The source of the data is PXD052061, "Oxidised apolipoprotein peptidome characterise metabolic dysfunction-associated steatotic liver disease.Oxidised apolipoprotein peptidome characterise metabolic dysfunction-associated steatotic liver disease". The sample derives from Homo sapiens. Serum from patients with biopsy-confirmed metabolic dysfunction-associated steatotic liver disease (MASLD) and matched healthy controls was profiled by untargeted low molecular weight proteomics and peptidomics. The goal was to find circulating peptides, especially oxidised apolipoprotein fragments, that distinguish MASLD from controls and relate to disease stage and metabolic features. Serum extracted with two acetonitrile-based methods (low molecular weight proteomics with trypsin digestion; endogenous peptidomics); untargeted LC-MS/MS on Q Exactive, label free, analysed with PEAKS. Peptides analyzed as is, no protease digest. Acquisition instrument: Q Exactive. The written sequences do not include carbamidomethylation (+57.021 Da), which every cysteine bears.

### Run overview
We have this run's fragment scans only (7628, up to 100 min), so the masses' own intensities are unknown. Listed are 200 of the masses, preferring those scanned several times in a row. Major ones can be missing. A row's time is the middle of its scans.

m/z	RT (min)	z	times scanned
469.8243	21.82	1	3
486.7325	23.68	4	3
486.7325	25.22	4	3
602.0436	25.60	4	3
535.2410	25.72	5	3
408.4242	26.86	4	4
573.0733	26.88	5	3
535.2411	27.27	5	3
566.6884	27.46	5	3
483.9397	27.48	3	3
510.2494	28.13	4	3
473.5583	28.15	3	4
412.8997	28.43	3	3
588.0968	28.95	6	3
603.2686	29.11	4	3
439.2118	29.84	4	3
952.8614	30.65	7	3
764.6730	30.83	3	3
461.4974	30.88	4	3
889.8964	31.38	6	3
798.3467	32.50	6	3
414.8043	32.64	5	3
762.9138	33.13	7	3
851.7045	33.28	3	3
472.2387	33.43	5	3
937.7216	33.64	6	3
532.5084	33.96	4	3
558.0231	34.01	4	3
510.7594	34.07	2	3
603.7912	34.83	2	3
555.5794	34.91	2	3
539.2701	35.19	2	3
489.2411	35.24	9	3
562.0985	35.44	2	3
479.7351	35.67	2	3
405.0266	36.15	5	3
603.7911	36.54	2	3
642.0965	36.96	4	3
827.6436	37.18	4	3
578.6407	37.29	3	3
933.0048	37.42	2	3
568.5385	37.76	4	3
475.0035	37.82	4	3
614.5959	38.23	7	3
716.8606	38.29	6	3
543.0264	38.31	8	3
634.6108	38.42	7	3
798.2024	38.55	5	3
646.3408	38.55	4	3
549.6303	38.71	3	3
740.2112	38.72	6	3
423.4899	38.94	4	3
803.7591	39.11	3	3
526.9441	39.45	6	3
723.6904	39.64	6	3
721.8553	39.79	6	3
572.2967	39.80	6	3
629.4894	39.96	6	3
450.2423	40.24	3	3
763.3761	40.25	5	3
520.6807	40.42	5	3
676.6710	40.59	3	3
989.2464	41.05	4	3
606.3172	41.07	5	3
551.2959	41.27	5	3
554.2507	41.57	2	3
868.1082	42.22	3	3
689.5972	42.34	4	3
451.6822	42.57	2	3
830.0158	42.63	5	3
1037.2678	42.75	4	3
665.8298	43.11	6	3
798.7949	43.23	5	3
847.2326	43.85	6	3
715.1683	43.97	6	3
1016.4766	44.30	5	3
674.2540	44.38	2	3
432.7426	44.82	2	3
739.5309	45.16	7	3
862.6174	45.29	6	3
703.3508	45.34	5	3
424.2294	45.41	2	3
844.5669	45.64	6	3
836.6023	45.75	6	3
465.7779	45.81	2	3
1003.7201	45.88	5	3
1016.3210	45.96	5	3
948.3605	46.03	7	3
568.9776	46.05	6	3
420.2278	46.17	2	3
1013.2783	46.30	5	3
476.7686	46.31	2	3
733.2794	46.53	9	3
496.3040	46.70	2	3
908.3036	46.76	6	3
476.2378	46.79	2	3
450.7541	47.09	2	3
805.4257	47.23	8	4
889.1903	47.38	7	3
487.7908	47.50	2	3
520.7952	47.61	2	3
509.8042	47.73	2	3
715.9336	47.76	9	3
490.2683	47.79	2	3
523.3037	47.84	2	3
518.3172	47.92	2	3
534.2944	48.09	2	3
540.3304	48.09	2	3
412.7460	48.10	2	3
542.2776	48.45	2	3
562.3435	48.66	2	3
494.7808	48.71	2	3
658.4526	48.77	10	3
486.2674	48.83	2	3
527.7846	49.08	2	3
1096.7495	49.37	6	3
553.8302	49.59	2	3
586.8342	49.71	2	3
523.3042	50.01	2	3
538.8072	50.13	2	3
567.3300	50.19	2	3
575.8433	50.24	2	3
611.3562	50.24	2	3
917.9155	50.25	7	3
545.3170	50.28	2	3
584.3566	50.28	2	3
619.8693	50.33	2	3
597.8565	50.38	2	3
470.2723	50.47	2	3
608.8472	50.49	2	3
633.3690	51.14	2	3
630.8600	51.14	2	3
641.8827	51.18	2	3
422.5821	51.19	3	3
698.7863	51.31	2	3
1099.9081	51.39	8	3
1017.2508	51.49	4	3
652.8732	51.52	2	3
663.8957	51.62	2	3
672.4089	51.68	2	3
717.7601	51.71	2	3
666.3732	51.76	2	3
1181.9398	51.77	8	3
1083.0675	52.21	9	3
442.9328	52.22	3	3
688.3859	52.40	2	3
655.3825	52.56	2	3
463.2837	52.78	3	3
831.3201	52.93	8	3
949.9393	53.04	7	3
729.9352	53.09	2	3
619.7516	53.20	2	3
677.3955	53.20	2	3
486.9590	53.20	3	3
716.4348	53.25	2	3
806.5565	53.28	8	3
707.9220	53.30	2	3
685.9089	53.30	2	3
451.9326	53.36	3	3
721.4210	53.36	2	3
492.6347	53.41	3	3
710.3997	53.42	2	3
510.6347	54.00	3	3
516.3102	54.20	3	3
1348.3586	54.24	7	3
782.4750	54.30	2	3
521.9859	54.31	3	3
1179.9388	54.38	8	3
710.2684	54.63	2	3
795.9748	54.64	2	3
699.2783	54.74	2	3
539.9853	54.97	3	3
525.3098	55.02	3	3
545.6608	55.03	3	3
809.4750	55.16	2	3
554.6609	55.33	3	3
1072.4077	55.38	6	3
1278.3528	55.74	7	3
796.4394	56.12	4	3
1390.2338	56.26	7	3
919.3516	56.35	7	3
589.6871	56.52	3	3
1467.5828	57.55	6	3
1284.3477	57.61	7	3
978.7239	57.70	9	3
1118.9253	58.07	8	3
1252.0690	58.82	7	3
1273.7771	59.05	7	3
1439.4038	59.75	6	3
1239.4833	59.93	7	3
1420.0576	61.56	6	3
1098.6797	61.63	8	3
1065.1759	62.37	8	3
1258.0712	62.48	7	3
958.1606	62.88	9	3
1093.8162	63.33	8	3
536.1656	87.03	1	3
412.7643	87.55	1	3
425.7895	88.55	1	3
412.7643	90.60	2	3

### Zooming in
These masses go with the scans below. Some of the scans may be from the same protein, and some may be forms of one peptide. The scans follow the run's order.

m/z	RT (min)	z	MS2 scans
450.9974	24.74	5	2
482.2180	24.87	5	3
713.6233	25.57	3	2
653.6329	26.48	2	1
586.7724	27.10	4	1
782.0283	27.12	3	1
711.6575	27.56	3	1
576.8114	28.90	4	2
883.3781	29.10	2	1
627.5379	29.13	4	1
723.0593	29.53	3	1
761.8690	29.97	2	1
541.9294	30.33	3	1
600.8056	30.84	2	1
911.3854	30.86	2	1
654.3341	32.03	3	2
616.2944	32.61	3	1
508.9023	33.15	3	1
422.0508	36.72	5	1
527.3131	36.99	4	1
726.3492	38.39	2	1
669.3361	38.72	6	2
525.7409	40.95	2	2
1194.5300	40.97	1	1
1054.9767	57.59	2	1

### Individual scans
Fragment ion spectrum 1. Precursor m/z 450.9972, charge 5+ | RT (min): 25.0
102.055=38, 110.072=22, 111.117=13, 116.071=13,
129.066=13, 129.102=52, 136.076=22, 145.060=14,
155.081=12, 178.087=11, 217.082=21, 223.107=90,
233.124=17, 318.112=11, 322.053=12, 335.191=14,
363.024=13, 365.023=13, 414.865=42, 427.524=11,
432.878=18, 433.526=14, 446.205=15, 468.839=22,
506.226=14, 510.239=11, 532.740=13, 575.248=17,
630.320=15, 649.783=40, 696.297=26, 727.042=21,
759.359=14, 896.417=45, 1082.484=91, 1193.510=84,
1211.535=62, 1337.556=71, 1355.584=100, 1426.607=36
What it could be: {"SYKMADEAGSEADHEGTHSTK": "99%"}
Ions assigned: 335.191 y3+, 630.320 y6+, 759.359 y7+, 896.417 y8+, 506.226 y9++, 1082.484 y10+, 1211.535 y11+, 649.783 y12++, 433.526 y12+++, 1355.584 y13+, 1426.607 y14+, 510.239 b4+, 696.297 b6+, 129.102 y1-H2O+, 116.071 y2-NH3++, 532.740 y10-H2O++, 1193.510 y11-H2O+, 1337.556 b13-H2O+, 223.107 a2+, 129.066 internal AG, 145.060 internal GS, 217.082 internal SE, 318.112 internal MAD, 446.205 internal KMAD, 102.055 imm(E), 110.072 imm(H), 136.076 imm(Y)

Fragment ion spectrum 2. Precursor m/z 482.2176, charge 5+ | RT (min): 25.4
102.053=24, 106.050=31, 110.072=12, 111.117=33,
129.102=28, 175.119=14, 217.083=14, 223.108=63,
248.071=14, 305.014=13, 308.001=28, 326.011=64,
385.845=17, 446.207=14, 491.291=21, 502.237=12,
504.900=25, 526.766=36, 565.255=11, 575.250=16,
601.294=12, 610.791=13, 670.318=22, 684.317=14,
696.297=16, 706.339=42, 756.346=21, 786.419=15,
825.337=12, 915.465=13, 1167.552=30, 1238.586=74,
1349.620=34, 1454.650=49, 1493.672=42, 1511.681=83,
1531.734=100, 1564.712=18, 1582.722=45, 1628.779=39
Relative to scan 1, this peptide measures about 156.10 Da heavier. Recurring here: that scan's b6+. Shifted by that mass: scan 1's y3+ to 491.291 (y4+ here), y6+ to 786.419 (y7+ here), y7+ to 915.465 (y8+ here), y10+ to 1238.586 (y11+ here), y13+ to 1511.681 (y14+ here).
What it could be: {"SYKMADEAGSEADHEGTHSTKR": "99%"}
Ions assigned: 175.119 y1+, 491.291 y4+, 786.419 y7+, 915.465 y8+, 526.766 y9++, 1167.552 y10+, 1238.586 y11+, 684.317 y12++, 1454.650 y13+, 1511.681 y14+, 756.346 y14++, 1582.722 y15+, 696.297 b6+, 825.337 b7+, 610.791 y11-H2O++, 1349.620 y12-H2O+, 1493.672 y14-H2O+, 1564.712 y15-H2O+, 223.108 a2+, 217.083 internal SE, 446.207 internal KMAD, 110.072 imm(H)

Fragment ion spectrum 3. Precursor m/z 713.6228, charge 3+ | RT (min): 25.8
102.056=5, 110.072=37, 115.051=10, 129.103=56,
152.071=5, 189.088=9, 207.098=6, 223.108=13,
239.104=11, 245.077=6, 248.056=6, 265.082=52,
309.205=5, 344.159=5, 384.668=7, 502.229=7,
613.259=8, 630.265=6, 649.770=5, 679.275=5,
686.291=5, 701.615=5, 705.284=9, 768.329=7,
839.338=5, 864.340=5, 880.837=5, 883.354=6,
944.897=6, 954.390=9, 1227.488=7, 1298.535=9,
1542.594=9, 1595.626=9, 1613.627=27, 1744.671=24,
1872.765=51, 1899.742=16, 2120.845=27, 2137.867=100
What it could be: {"SYKM[Oxidation]ADEAGSEADHEGTHST": "99%"}
Ions assigned: 207.098 y2+, 344.159 y3+, 223.108 y4++, 502.229 y5+, 768.329 y7+, 384.668 y7++, 883.354 y8+, 954.390 y9+, 1227.488 y12+, 1298.535 y13+, 649.770 y13++, 1542.594 y15+, 1613.627 y16+, 880.837 y17++, 944.897 y18++, 630.265 y18+++, 102.056 y1-H2O+, 189.088 y2-H2O+, 613.259 y6-H2O+, 705.284 y14-H2O++, 1595.626 y16-H2O+, 110.072 imm(H)

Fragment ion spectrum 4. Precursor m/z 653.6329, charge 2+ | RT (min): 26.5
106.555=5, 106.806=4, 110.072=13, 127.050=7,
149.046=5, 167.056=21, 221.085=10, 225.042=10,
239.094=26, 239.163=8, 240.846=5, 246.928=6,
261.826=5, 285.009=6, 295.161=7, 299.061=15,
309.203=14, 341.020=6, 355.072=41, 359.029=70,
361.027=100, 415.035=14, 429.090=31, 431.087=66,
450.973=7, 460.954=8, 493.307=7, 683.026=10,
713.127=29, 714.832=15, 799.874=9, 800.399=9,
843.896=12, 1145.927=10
What it could be: unidentified

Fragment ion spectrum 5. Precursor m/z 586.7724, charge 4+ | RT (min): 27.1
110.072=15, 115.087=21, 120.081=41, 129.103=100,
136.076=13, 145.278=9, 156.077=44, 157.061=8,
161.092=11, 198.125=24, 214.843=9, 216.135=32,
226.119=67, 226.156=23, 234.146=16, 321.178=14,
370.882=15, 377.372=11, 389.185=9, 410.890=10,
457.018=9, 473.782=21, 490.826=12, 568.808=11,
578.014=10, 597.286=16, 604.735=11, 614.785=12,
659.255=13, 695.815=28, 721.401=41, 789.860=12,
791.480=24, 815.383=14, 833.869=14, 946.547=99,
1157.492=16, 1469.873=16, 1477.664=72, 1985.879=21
What it could be: {"SKQFTSSTSYNRGDSTFESKS": "90%"}
Ions assigned: 234.146 y2+, 321.178 y3+, 161.092 y3++, 597.286 y5+, 695.815 y12++, 1477.664 y13+, 789.860 y14++, 216.135 b2+, 198.125 b2-H2O+, 120.081 imm(F), 136.076 imm(Y)

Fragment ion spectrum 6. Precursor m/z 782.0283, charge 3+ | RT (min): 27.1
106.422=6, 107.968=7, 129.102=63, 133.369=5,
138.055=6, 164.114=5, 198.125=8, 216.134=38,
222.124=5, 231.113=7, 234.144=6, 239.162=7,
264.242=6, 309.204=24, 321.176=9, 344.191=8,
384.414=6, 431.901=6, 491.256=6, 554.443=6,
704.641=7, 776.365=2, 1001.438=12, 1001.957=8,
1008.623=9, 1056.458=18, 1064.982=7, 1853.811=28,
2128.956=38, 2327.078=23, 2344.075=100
Same neutral mass as scan 5, in a different charge state and at about the same time. Shared peaks include scan 5's b2+, y2+ and y3+.
What it could be: {"SKQFTSSTSYNRGDSTFESKS": "90%"}
Ions assigned: 234.144 y2+, 321.176 y3+, 1853.811 y17+, 2128.956 y19+, 1064.982 y19++, 216.134 b2+, 344.191 b3+, 491.256 b4+, 1056.458 y19-NH3++, 198.125 b2-H2O+, 776.365 parent-NH3+++, 2344.075 parent+

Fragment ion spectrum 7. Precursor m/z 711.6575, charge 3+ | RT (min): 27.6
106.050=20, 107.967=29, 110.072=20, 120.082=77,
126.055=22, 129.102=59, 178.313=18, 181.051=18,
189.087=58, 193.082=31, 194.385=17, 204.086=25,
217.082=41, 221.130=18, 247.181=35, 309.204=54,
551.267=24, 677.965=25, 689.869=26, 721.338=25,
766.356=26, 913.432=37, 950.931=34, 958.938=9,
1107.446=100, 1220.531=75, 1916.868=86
What it could be: {"SETESRGSESGIFTNTKESS": "90%"}
Ions assigned: 106.050 y1+, 193.082 y2+, 551.267 y5+, 766.356 y7+, 913.432 y8+, 1916.868 y18+, 958.938 y18++, 217.082 b2+, 1107.446 b11+, 1220.531 b12+, 189.087 a2+, 120.082 imm(F)

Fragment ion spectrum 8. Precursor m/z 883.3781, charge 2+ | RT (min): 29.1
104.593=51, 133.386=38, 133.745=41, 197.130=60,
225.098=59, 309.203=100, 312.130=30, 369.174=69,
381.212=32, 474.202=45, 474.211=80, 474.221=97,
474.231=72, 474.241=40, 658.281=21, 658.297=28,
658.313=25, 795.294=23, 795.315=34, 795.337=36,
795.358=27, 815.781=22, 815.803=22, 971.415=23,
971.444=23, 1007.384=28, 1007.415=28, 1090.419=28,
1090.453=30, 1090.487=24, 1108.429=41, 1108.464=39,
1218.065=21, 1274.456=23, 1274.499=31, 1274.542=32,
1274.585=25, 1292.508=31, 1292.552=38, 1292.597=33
What it could be: {"SHSPSSPDPDTPSPVGDS": "90%"}
Ions assigned: 474.221 y5+, 658.297 y7+, 971.444 y10+, 225.098 b2+, 312.130 b3+, 795.337 b8+, 1007.415 b10+, 1108.464 b11+, 1292.552 b13+, 1090.453 b11-H2O+, 1274.542 b13-H2O+

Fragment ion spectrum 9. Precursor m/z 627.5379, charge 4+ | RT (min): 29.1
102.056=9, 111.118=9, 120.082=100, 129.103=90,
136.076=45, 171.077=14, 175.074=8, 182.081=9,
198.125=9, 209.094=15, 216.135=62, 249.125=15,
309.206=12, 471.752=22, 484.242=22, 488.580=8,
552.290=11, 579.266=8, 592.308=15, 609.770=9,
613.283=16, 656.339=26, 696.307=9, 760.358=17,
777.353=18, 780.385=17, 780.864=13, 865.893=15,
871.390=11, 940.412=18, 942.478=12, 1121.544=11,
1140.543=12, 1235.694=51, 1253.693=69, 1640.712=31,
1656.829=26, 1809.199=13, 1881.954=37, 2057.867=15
Compared with scan 5, the neutral mass is about 163.06 Da heavier. Recurring here: that scan's b2+. Moved by the same mass, divided by the ion's charge: that scan's y3+ to 484.242 (y4+ here), y5+ to 760.358 (y6+ here), y12++ to 777.353 (y13++ here), y13+ to 1640.712 (y14+ here), y14++ to 871.390 (y15++ here).
What it could be: {"SKQFTSSTSYNRGDSTFESKSY": "90%"}
Ions assigned: 182.081 y1+, 484.242 y4+, 613.283 y5+, 760.358 y6+, 777.353 y13++, 1640.712 y14+, 871.390 y15++, 216.135 b2+, 592.308 b5+, 198.125 b2-H2O+, 865.893 b16-NH3++, 102.056 imm(E), 120.082 imm(F), 136.076 imm(Y)

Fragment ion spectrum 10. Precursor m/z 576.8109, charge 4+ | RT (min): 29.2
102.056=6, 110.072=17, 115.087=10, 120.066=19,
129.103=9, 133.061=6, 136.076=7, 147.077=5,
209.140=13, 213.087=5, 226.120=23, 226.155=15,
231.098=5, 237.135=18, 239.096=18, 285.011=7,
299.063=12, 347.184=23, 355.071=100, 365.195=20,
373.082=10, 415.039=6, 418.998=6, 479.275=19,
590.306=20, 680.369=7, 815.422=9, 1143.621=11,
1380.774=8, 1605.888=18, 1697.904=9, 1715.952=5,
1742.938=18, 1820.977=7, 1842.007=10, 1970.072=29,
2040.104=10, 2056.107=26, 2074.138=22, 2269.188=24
What it could be: {"HVQPQPQPKPQVQLHVQSQT": "90%"}
Ions assigned: 120.066 y1+, 237.135 b2+, 365.195 b3+, 590.306 b5+, 815.422 b7+, 1605.888 b14+, 1742.938 b15+, 1842.007 b16+, 1970.072 b17+, 102.056 y1-H2O+, 231.098 y2-NH3+, 1697.904 y15-NH3+, 347.184 b3-H2O+, 2040.104 b18-NH3+, 209.140 a2+, 110.072 imm(H)

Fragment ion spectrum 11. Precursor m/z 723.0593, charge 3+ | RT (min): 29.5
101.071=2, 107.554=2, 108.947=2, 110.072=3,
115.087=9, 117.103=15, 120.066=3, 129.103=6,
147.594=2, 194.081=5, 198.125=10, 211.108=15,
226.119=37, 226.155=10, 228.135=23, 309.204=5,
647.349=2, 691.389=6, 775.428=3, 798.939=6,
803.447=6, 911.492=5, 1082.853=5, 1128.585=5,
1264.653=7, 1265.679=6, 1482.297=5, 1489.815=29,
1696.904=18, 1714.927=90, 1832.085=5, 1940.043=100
What it could be: {"VQPQPQPKPQVQLHVQSQT": "90%"}
Ions assigned: 120.066 y1+, 1489.815 y13+, 1714.927 y15+, 1940.043 y17+, 647.349 y17+++, 228.135 b2+, 803.447 b14++, 1696.904 y15-H2O+, 211.108 b2-NH3+, 198.125 internal QP-CO, 226.119 internal QP, 226.155 internal PK, 101.071 imm(Q), 110.072 imm(H)

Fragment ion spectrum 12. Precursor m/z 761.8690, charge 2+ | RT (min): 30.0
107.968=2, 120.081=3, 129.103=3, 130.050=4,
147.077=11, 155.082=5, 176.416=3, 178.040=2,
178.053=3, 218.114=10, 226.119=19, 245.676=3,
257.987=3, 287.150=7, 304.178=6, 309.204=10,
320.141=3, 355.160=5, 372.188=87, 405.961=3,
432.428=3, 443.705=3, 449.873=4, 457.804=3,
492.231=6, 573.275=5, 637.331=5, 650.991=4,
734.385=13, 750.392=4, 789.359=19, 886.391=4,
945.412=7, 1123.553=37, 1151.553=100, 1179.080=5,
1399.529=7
What it could be: {"FRPGDSEPPPAPGAQ": "99%"}
Ions assigned: 147.077 y1+, 218.114 y2+, 372.188 y4+, 637.331 y7+, 734.385 y8+, 304.178 b2+, 573.275 b5+, 789.359 b7+, 886.391 b8+, 443.705 b8++, 492.231 b9++, 1151.553 b11+, 130.050 y1-NH3+, 355.160 y4-NH3+, 287.150 b2-NH3+, 1123.553 a11+, 155.082 internal PG, 226.119 internal APG, 120.081 imm(F)

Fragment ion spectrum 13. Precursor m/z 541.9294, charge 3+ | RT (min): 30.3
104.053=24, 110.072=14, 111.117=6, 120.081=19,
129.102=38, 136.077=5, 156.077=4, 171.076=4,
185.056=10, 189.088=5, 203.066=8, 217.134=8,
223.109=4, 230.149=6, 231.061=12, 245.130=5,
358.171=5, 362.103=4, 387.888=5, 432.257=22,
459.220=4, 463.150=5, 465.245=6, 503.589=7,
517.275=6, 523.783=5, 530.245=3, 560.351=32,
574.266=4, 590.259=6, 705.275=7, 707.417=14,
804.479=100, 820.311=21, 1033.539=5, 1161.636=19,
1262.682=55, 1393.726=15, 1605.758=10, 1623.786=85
What it could be: {"DDMTKNDPFKARVS": "99%"}
Ions assigned: 432.257 y4+, 560.351 y5+, 707.417 y6+, 804.479 y7+, 1033.539 y9+, 517.275 y9++, 1161.636 y10+, 1262.682 y11+, 1393.726 y12+, 465.245 y12+++, 503.589 y13+++, 231.061 b2+, 362.103 b3+, 463.150 b4+, 820.311 b7+, 203.066 a2+, 1623.786 parent+, 217.134 internal PF-CO, 230.149 internal TK, 245.130 internal PF, 358.171 internal KND, 459.220 internal TKND, 104.053 imm(M), 120.081 imm(F)

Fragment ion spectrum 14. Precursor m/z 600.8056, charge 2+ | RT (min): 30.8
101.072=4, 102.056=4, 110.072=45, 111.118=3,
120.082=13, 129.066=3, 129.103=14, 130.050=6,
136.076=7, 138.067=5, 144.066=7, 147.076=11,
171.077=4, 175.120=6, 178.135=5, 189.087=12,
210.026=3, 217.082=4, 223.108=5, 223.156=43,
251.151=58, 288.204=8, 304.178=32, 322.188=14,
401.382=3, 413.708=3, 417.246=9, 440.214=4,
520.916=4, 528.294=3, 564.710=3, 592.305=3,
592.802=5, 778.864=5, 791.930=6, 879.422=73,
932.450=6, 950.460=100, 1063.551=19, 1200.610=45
What it could be: {"HLAPYSDELR": "95%"}
Ions assigned: 175.120 y1+, 288.204 y2+, 417.246 y3+, 879.422 y7+, 440.214 y7++, 950.460 y8+, 1063.551 y9+, 251.151 b2+, 322.188 b3+, 932.450 y8-H2O+, 304.178 b3-H2O+, 223.156 a2+, 1200.610 parent+, 102.056 imm(E), 110.072 imm(H), 136.076 imm(Y)

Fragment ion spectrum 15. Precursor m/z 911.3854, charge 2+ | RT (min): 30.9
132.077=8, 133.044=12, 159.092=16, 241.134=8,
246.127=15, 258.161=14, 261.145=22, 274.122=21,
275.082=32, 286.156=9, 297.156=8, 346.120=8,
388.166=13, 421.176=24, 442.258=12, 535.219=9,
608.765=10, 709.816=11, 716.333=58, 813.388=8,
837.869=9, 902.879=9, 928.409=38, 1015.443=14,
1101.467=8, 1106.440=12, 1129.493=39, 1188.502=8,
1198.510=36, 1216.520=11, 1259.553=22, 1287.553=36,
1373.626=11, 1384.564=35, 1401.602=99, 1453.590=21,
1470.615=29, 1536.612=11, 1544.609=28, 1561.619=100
What it could be: {"WVRCNPDSNSANCLE": "99%"}
Ions assigned: 261.145 y2+, 421.176 y3+, 535.219 y4+, 1106.440 y10+, 1536.612 y13+, 286.156 b2+, 442.258 b3+, 716.333 b5+, 813.388 b6+, 928.409 b7+, 1015.443 b8+, 1129.493 b9+, 1216.520 b10+, 608.765 b10++, 1287.553 b11+, 1401.602 b12+, 1561.619 b13+, 837.869 b14++, 1198.510 b10-H2O+, 1384.564 b12-NH3+, 1544.609 b13-NH3+, 258.161 a2+, 902.879 parent-NH3++, 246.127 internal CL-CO, 274.122 internal CL, 275.082 internal CN, 346.120 internal ANC, 388.166 internal NCL, 133.044 imm(C(cam)), 159.092 imm(W)

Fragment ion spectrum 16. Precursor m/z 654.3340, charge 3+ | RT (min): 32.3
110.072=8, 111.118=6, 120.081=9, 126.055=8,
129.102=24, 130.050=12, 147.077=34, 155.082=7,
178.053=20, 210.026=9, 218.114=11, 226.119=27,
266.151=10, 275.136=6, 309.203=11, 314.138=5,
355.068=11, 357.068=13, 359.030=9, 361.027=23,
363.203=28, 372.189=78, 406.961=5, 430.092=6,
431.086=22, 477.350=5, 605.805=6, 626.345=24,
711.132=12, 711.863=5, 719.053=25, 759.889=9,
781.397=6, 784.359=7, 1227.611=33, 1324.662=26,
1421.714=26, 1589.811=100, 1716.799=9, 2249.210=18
Relative to scan 12, this peptide measures about 438.26 Da heavier. Shared peaks include that scan's y1+, y2+ and y4+. Shifted by that mass: scan 12's b7+ to 1227.611 (b11+ here), b8+ to 1324.662 (b12+ here), b11+ to 1589.811 (b15+ here).
What it could be: {"KVNPFRPGDSEPPPAPGAQ": "90%"}
Ions assigned: 147.077 y1+, 218.114 y2+, 275.136 y3+, 372.189 y4+, 1227.611 b11+, 1324.662 b12+, 1421.714 b13+, 759.889 b14++, 1589.811 b15+, 130.050 y1-NH3+, 1716.799 y17-NH3+, 155.082 internal PG, 226.119 internal APG, 266.151 internal PPA, 363.203 internal PPPA, 120.081 imm(F)

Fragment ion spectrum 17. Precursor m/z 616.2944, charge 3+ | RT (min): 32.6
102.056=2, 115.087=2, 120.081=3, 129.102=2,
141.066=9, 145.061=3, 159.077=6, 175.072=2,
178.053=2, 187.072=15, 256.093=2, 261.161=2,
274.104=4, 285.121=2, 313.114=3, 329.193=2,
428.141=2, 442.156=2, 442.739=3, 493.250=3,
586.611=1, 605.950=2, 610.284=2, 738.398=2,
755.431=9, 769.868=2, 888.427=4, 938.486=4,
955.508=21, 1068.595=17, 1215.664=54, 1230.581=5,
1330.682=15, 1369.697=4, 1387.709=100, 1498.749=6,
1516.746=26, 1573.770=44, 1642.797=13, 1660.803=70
What it could be: {"ADSGEGDFLAEGGGVRGPR": "99%"}
Ions assigned: 329.193 y3+, 755.431 y8+, 442.739 y9++, 955.508 y10+, 1068.595 y11+, 1215.664 y12+, 1330.682 y13+, 1387.709 y14+, 1516.746 y15+, 1573.770 y16+, 1660.803 y17+, 888.427 y18++, 187.072 b2+, 274.104 b3+, 738.398 y8-NH3+, 938.486 y10-NH3+, 1369.697 y14-H2O+, 1498.749 y15-H2O+, 1642.797 y17-H2O+, 256.093 b3-H2O+, 313.114 b4-H2O+, 442.156 b5-H2O+, 159.077 a2+, 145.061 internal SG, 261.161 internal FL, 102.056 imm(E), 120.081 imm(F)

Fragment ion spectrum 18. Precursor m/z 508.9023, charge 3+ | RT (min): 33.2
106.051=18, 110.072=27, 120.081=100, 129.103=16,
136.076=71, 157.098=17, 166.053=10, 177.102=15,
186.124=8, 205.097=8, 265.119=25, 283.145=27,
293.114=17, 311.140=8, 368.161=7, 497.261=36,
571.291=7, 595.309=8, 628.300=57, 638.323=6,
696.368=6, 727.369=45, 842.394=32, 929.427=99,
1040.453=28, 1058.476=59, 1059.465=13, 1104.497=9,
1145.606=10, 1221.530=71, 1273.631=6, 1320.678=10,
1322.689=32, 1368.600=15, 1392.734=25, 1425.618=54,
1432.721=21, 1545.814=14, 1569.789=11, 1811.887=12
What it could be: {"VGFYESDVMGRGHA": "99%"}
Ions assigned: 497.261 y5+, 628.300 y6+, 727.369 y7+, 842.394 y8+, 929.427 y9+, 1058.476 y10+, 1221.530 y11+, 1368.600 y12+, 1425.618 y13+, 157.098 b2+, 1040.453 y10-H2O+, 129.103 a2+, 177.102 internal GF-CO, 205.097 internal GF, 265.119 internal YE-CO, 283.145 internal FY-CO, 293.114 internal YE, 311.140 internal FY, 368.161 internal GFY, 110.072 imm(H), 120.081 imm(F), 136.076 imm(Y)

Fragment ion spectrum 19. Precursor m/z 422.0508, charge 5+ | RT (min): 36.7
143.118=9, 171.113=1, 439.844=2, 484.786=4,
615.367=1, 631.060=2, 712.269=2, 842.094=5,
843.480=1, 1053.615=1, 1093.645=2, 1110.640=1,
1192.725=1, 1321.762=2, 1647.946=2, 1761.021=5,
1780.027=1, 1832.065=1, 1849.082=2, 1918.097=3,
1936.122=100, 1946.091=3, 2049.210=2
What it could be: {"GLSAIRERLGPLVEQGRVR": "90%"}
Ions assigned: 615.367 y5+, 843.480 y7+, 1110.640 y10+, 1849.082 y16+, 1936.122 y17+, 2049.210 y18+, 171.113 b2+, 1053.615 b10+, 1647.946 y14-NH3+, 1761.021 y15-NH3+, 1832.065 y16-NH3+, 1918.097 y17-H2O+, 143.118 a2+

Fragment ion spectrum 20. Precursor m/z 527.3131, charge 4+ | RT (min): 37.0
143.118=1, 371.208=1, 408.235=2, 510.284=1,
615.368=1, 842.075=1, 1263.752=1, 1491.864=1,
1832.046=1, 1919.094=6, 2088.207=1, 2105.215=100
What it could be: {"GLSAIRERLGPLVEQGRVR": "60%"}
Ions assigned: 615.368 y5+, 1263.752 b12+, 1491.864 b14+, 1832.046 y16-NH3+, 1919.094 y17-NH3+, 143.118 a2+

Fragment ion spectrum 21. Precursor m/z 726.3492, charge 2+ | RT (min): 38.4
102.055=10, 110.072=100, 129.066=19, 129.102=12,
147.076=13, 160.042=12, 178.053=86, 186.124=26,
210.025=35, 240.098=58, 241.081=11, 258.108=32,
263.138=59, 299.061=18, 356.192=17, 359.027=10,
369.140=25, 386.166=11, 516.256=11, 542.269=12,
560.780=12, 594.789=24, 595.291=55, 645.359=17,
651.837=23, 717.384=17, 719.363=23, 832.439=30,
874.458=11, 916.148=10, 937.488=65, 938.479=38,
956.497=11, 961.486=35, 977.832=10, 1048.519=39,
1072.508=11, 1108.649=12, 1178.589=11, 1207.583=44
What it could be: {"EQEQPLGQWHLS": "90%"}
Ions assigned: 356.192 y3+, 542.269 y4+, 937.488 y8+, 258.108 b2+, 1048.519 y9-NH3+, 240.098 b2-H2O+, 241.081 b2-NH3+, 369.140 b3-H2O+, 102.055 a1+, 386.166 internal QEQ, 719.363 internal PLGQWH, 110.072 imm(H)

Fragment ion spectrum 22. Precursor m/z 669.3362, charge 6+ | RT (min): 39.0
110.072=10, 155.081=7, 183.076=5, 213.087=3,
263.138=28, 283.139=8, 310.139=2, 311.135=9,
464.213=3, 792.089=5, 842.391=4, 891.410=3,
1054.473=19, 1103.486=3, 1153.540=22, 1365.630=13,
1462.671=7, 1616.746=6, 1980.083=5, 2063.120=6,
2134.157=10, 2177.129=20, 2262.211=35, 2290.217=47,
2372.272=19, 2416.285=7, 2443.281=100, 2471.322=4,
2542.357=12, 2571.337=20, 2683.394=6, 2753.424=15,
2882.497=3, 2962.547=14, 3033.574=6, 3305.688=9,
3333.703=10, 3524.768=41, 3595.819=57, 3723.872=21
What it could be: unidentified

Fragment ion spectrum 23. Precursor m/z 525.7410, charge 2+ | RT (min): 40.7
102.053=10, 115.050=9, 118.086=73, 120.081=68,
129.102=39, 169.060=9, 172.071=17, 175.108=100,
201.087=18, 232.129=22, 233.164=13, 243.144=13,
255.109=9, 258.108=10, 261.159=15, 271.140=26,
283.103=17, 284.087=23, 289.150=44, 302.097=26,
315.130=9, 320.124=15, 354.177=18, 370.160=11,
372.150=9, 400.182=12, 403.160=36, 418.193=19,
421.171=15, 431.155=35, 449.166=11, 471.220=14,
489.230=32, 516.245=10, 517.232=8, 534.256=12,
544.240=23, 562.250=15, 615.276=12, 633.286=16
What it could be: {"EGDFLAEGGGV": "99%"}
Ions assigned: 118.086 y1+, 175.108 y2+, 232.129 y3+, 289.150 y4+, 418.193 y5+, 489.230 y6+, 302.097 b3+, 449.166 b4+, 562.250 b5+, 633.286 b6+, 271.140 y4-H2O+, 400.182 y5-H2O+, 471.220 y6-H2O+, 169.060 b2-H2O+, 284.087 b3-H2O+, 431.155 b4-H2O+, 544.240 b5-H2O+, 615.276 b6-H2O+, 102.053 a1+, 421.171 a4+, 534.256 a5+, 517.232 parent-NH3++, 115.050 internal GG, 172.071 internal GGG, 201.087 internal AE, 233.164 internal FL-CO, 258.108 internal AEG, 261.159 internal FL, 315.130 internal AEGG, 320.124 internal GDF, 120.081 imm(F)

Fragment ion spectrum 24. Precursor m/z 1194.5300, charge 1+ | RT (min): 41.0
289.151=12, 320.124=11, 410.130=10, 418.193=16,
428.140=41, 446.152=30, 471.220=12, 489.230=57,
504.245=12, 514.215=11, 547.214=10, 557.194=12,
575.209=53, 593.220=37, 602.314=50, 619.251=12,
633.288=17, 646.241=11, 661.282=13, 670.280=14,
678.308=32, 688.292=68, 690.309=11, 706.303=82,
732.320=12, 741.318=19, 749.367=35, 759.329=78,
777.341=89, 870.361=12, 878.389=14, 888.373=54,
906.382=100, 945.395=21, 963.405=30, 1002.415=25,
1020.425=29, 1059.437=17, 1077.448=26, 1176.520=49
Against scan 23, this peptide measures about 144.06 Da heavier. Recurring here: scan 23's y4+, y5+ and y6+. Moved by the same mass: that scan's b3+ to 446.152 (b5+ here), b4+ to 593.220 (b6+ here), b5+ to 706.303 (b7+ here), b6+ to 777.341 (b8+ here).
What it could be: {"SGEGDFLAEGGGV": "99%"}
Ions assigned: 289.151 y4+, 418.193 y5+, 489.230 y6+, 602.314 y7+, 446.152 b5+, 593.220 b6+, 706.303 b7+, 777.341 b8+, 906.382 b9+, 963.405 b10+, 1020.425 b11+, 1077.448 b12+, 471.220 y6-H2O+, 575.209 b6-H2O+, 688.292 b7-H2O+, 759.329 b8-H2O+, 888.373 b9-H2O+, 945.395 b10-H2O+, 1002.415 b11-H2O+, 1059.437 b12-H2O+, 678.308 a7+, 878.389 a9+, 1176.520 parent-H2O+, 320.124 internal GDF

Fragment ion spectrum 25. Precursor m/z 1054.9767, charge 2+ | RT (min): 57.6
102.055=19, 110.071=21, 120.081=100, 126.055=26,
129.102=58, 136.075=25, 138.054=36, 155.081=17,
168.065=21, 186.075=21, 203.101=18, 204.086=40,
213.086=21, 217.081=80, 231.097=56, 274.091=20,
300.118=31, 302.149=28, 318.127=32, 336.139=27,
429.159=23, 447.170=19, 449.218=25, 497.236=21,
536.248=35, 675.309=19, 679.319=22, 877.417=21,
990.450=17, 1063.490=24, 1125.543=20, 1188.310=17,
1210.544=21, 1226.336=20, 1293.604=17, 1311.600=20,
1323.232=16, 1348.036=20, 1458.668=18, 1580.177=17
What it could be: {"TFPGFFSPMLGEFVSETES": "60%"}
Ions assigned: 336.139 y3+, 1125.543 b10+, 1311.600 b12+, 1458.668 b13+, 217.081 y2-H2O+, 318.127 y3-H2O+, 447.170 y4-H2O+, 1210.544 y11-H2O+, 679.319 b6-H2O+, 1293.604 b12-H2O+, 302.149 internal FPG, 449.218 internal FPGF, 536.248 internal PGFFS, 102.055 imm(E), 120.081 imm(F)

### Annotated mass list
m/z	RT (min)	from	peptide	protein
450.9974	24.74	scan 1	SYKMADEAGSEADHEGTHSTK	FGA
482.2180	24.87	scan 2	SYKMADEAGSEADHEGTHSTKR	FGA
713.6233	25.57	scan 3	SYKM[Oxidation]ADEAGSEADHEGTHST	FGA
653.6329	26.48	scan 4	unknown	-
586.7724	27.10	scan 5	SKQFTSSTSYNRGDSTFESKS	FGA
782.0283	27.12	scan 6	SKQFTSSTSYNRGDSTFESKS	FGA
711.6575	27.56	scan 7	SETESRGSESGIFTNTKESS	FGA
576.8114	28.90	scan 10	HVQPQPQPKPQVQLHVQSQT	ZYX
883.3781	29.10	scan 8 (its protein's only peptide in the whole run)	SHSPSSPDPDTPSPVGDS	STIM1 (rests on one peptide)
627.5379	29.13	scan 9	SKQFTSSTSYNRGDSTFESKSY	FGA
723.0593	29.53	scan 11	VQPQPQPKPQVQLHVQSQT	ZYX
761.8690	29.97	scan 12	FRPGDSEPPPAPGAQ	ZYX
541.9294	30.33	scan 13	DDMTKNDPFKARVS	ZYX
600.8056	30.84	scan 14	HLAPYSDELR	APOA1
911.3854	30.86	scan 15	WVRCNPDSNSANCLE	SRGN
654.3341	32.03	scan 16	KVNPFRPGDSEPPPAPGAQ	ZYX
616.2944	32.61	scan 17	ADSGEGDFLAEGGGVRGPR	FGA
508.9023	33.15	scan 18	VGFYESDVMGRGHA	A2M
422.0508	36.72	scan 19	GLSAIRERLGPLVEQGRVR	APOE
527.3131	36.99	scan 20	GLSAIRERLGPLVEQGRVR (uncertain)	APOE, if the peptide is right
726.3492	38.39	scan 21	EQEQPLGQWHLS	QSOX1
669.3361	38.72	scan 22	unknown	-
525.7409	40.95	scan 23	EGDFLAEGGGV	FGA
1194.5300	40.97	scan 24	SGEGDFLAEGGGV	FGA
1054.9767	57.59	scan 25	TFPGFFSPMLGEFVSETES (uncertain)	FGA, if the peptide is right

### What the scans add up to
- Scans 1, 2, 3, 5, 6, 7, 9, 17, 23 and 24: 9 peptides of Fibrinogen alpha chain (FGA, P02671). These scans cover residues 20-38, 542-561 and 580-621 of its 866 residues. Scan 25 may belong here too.
- Scans 10, 11, 12, 13 and 16: 5 peptides of Zyxin (ZYX, Q15942). These scans cover residues 35-53, 156-169 and 223-242 of its 572 residues.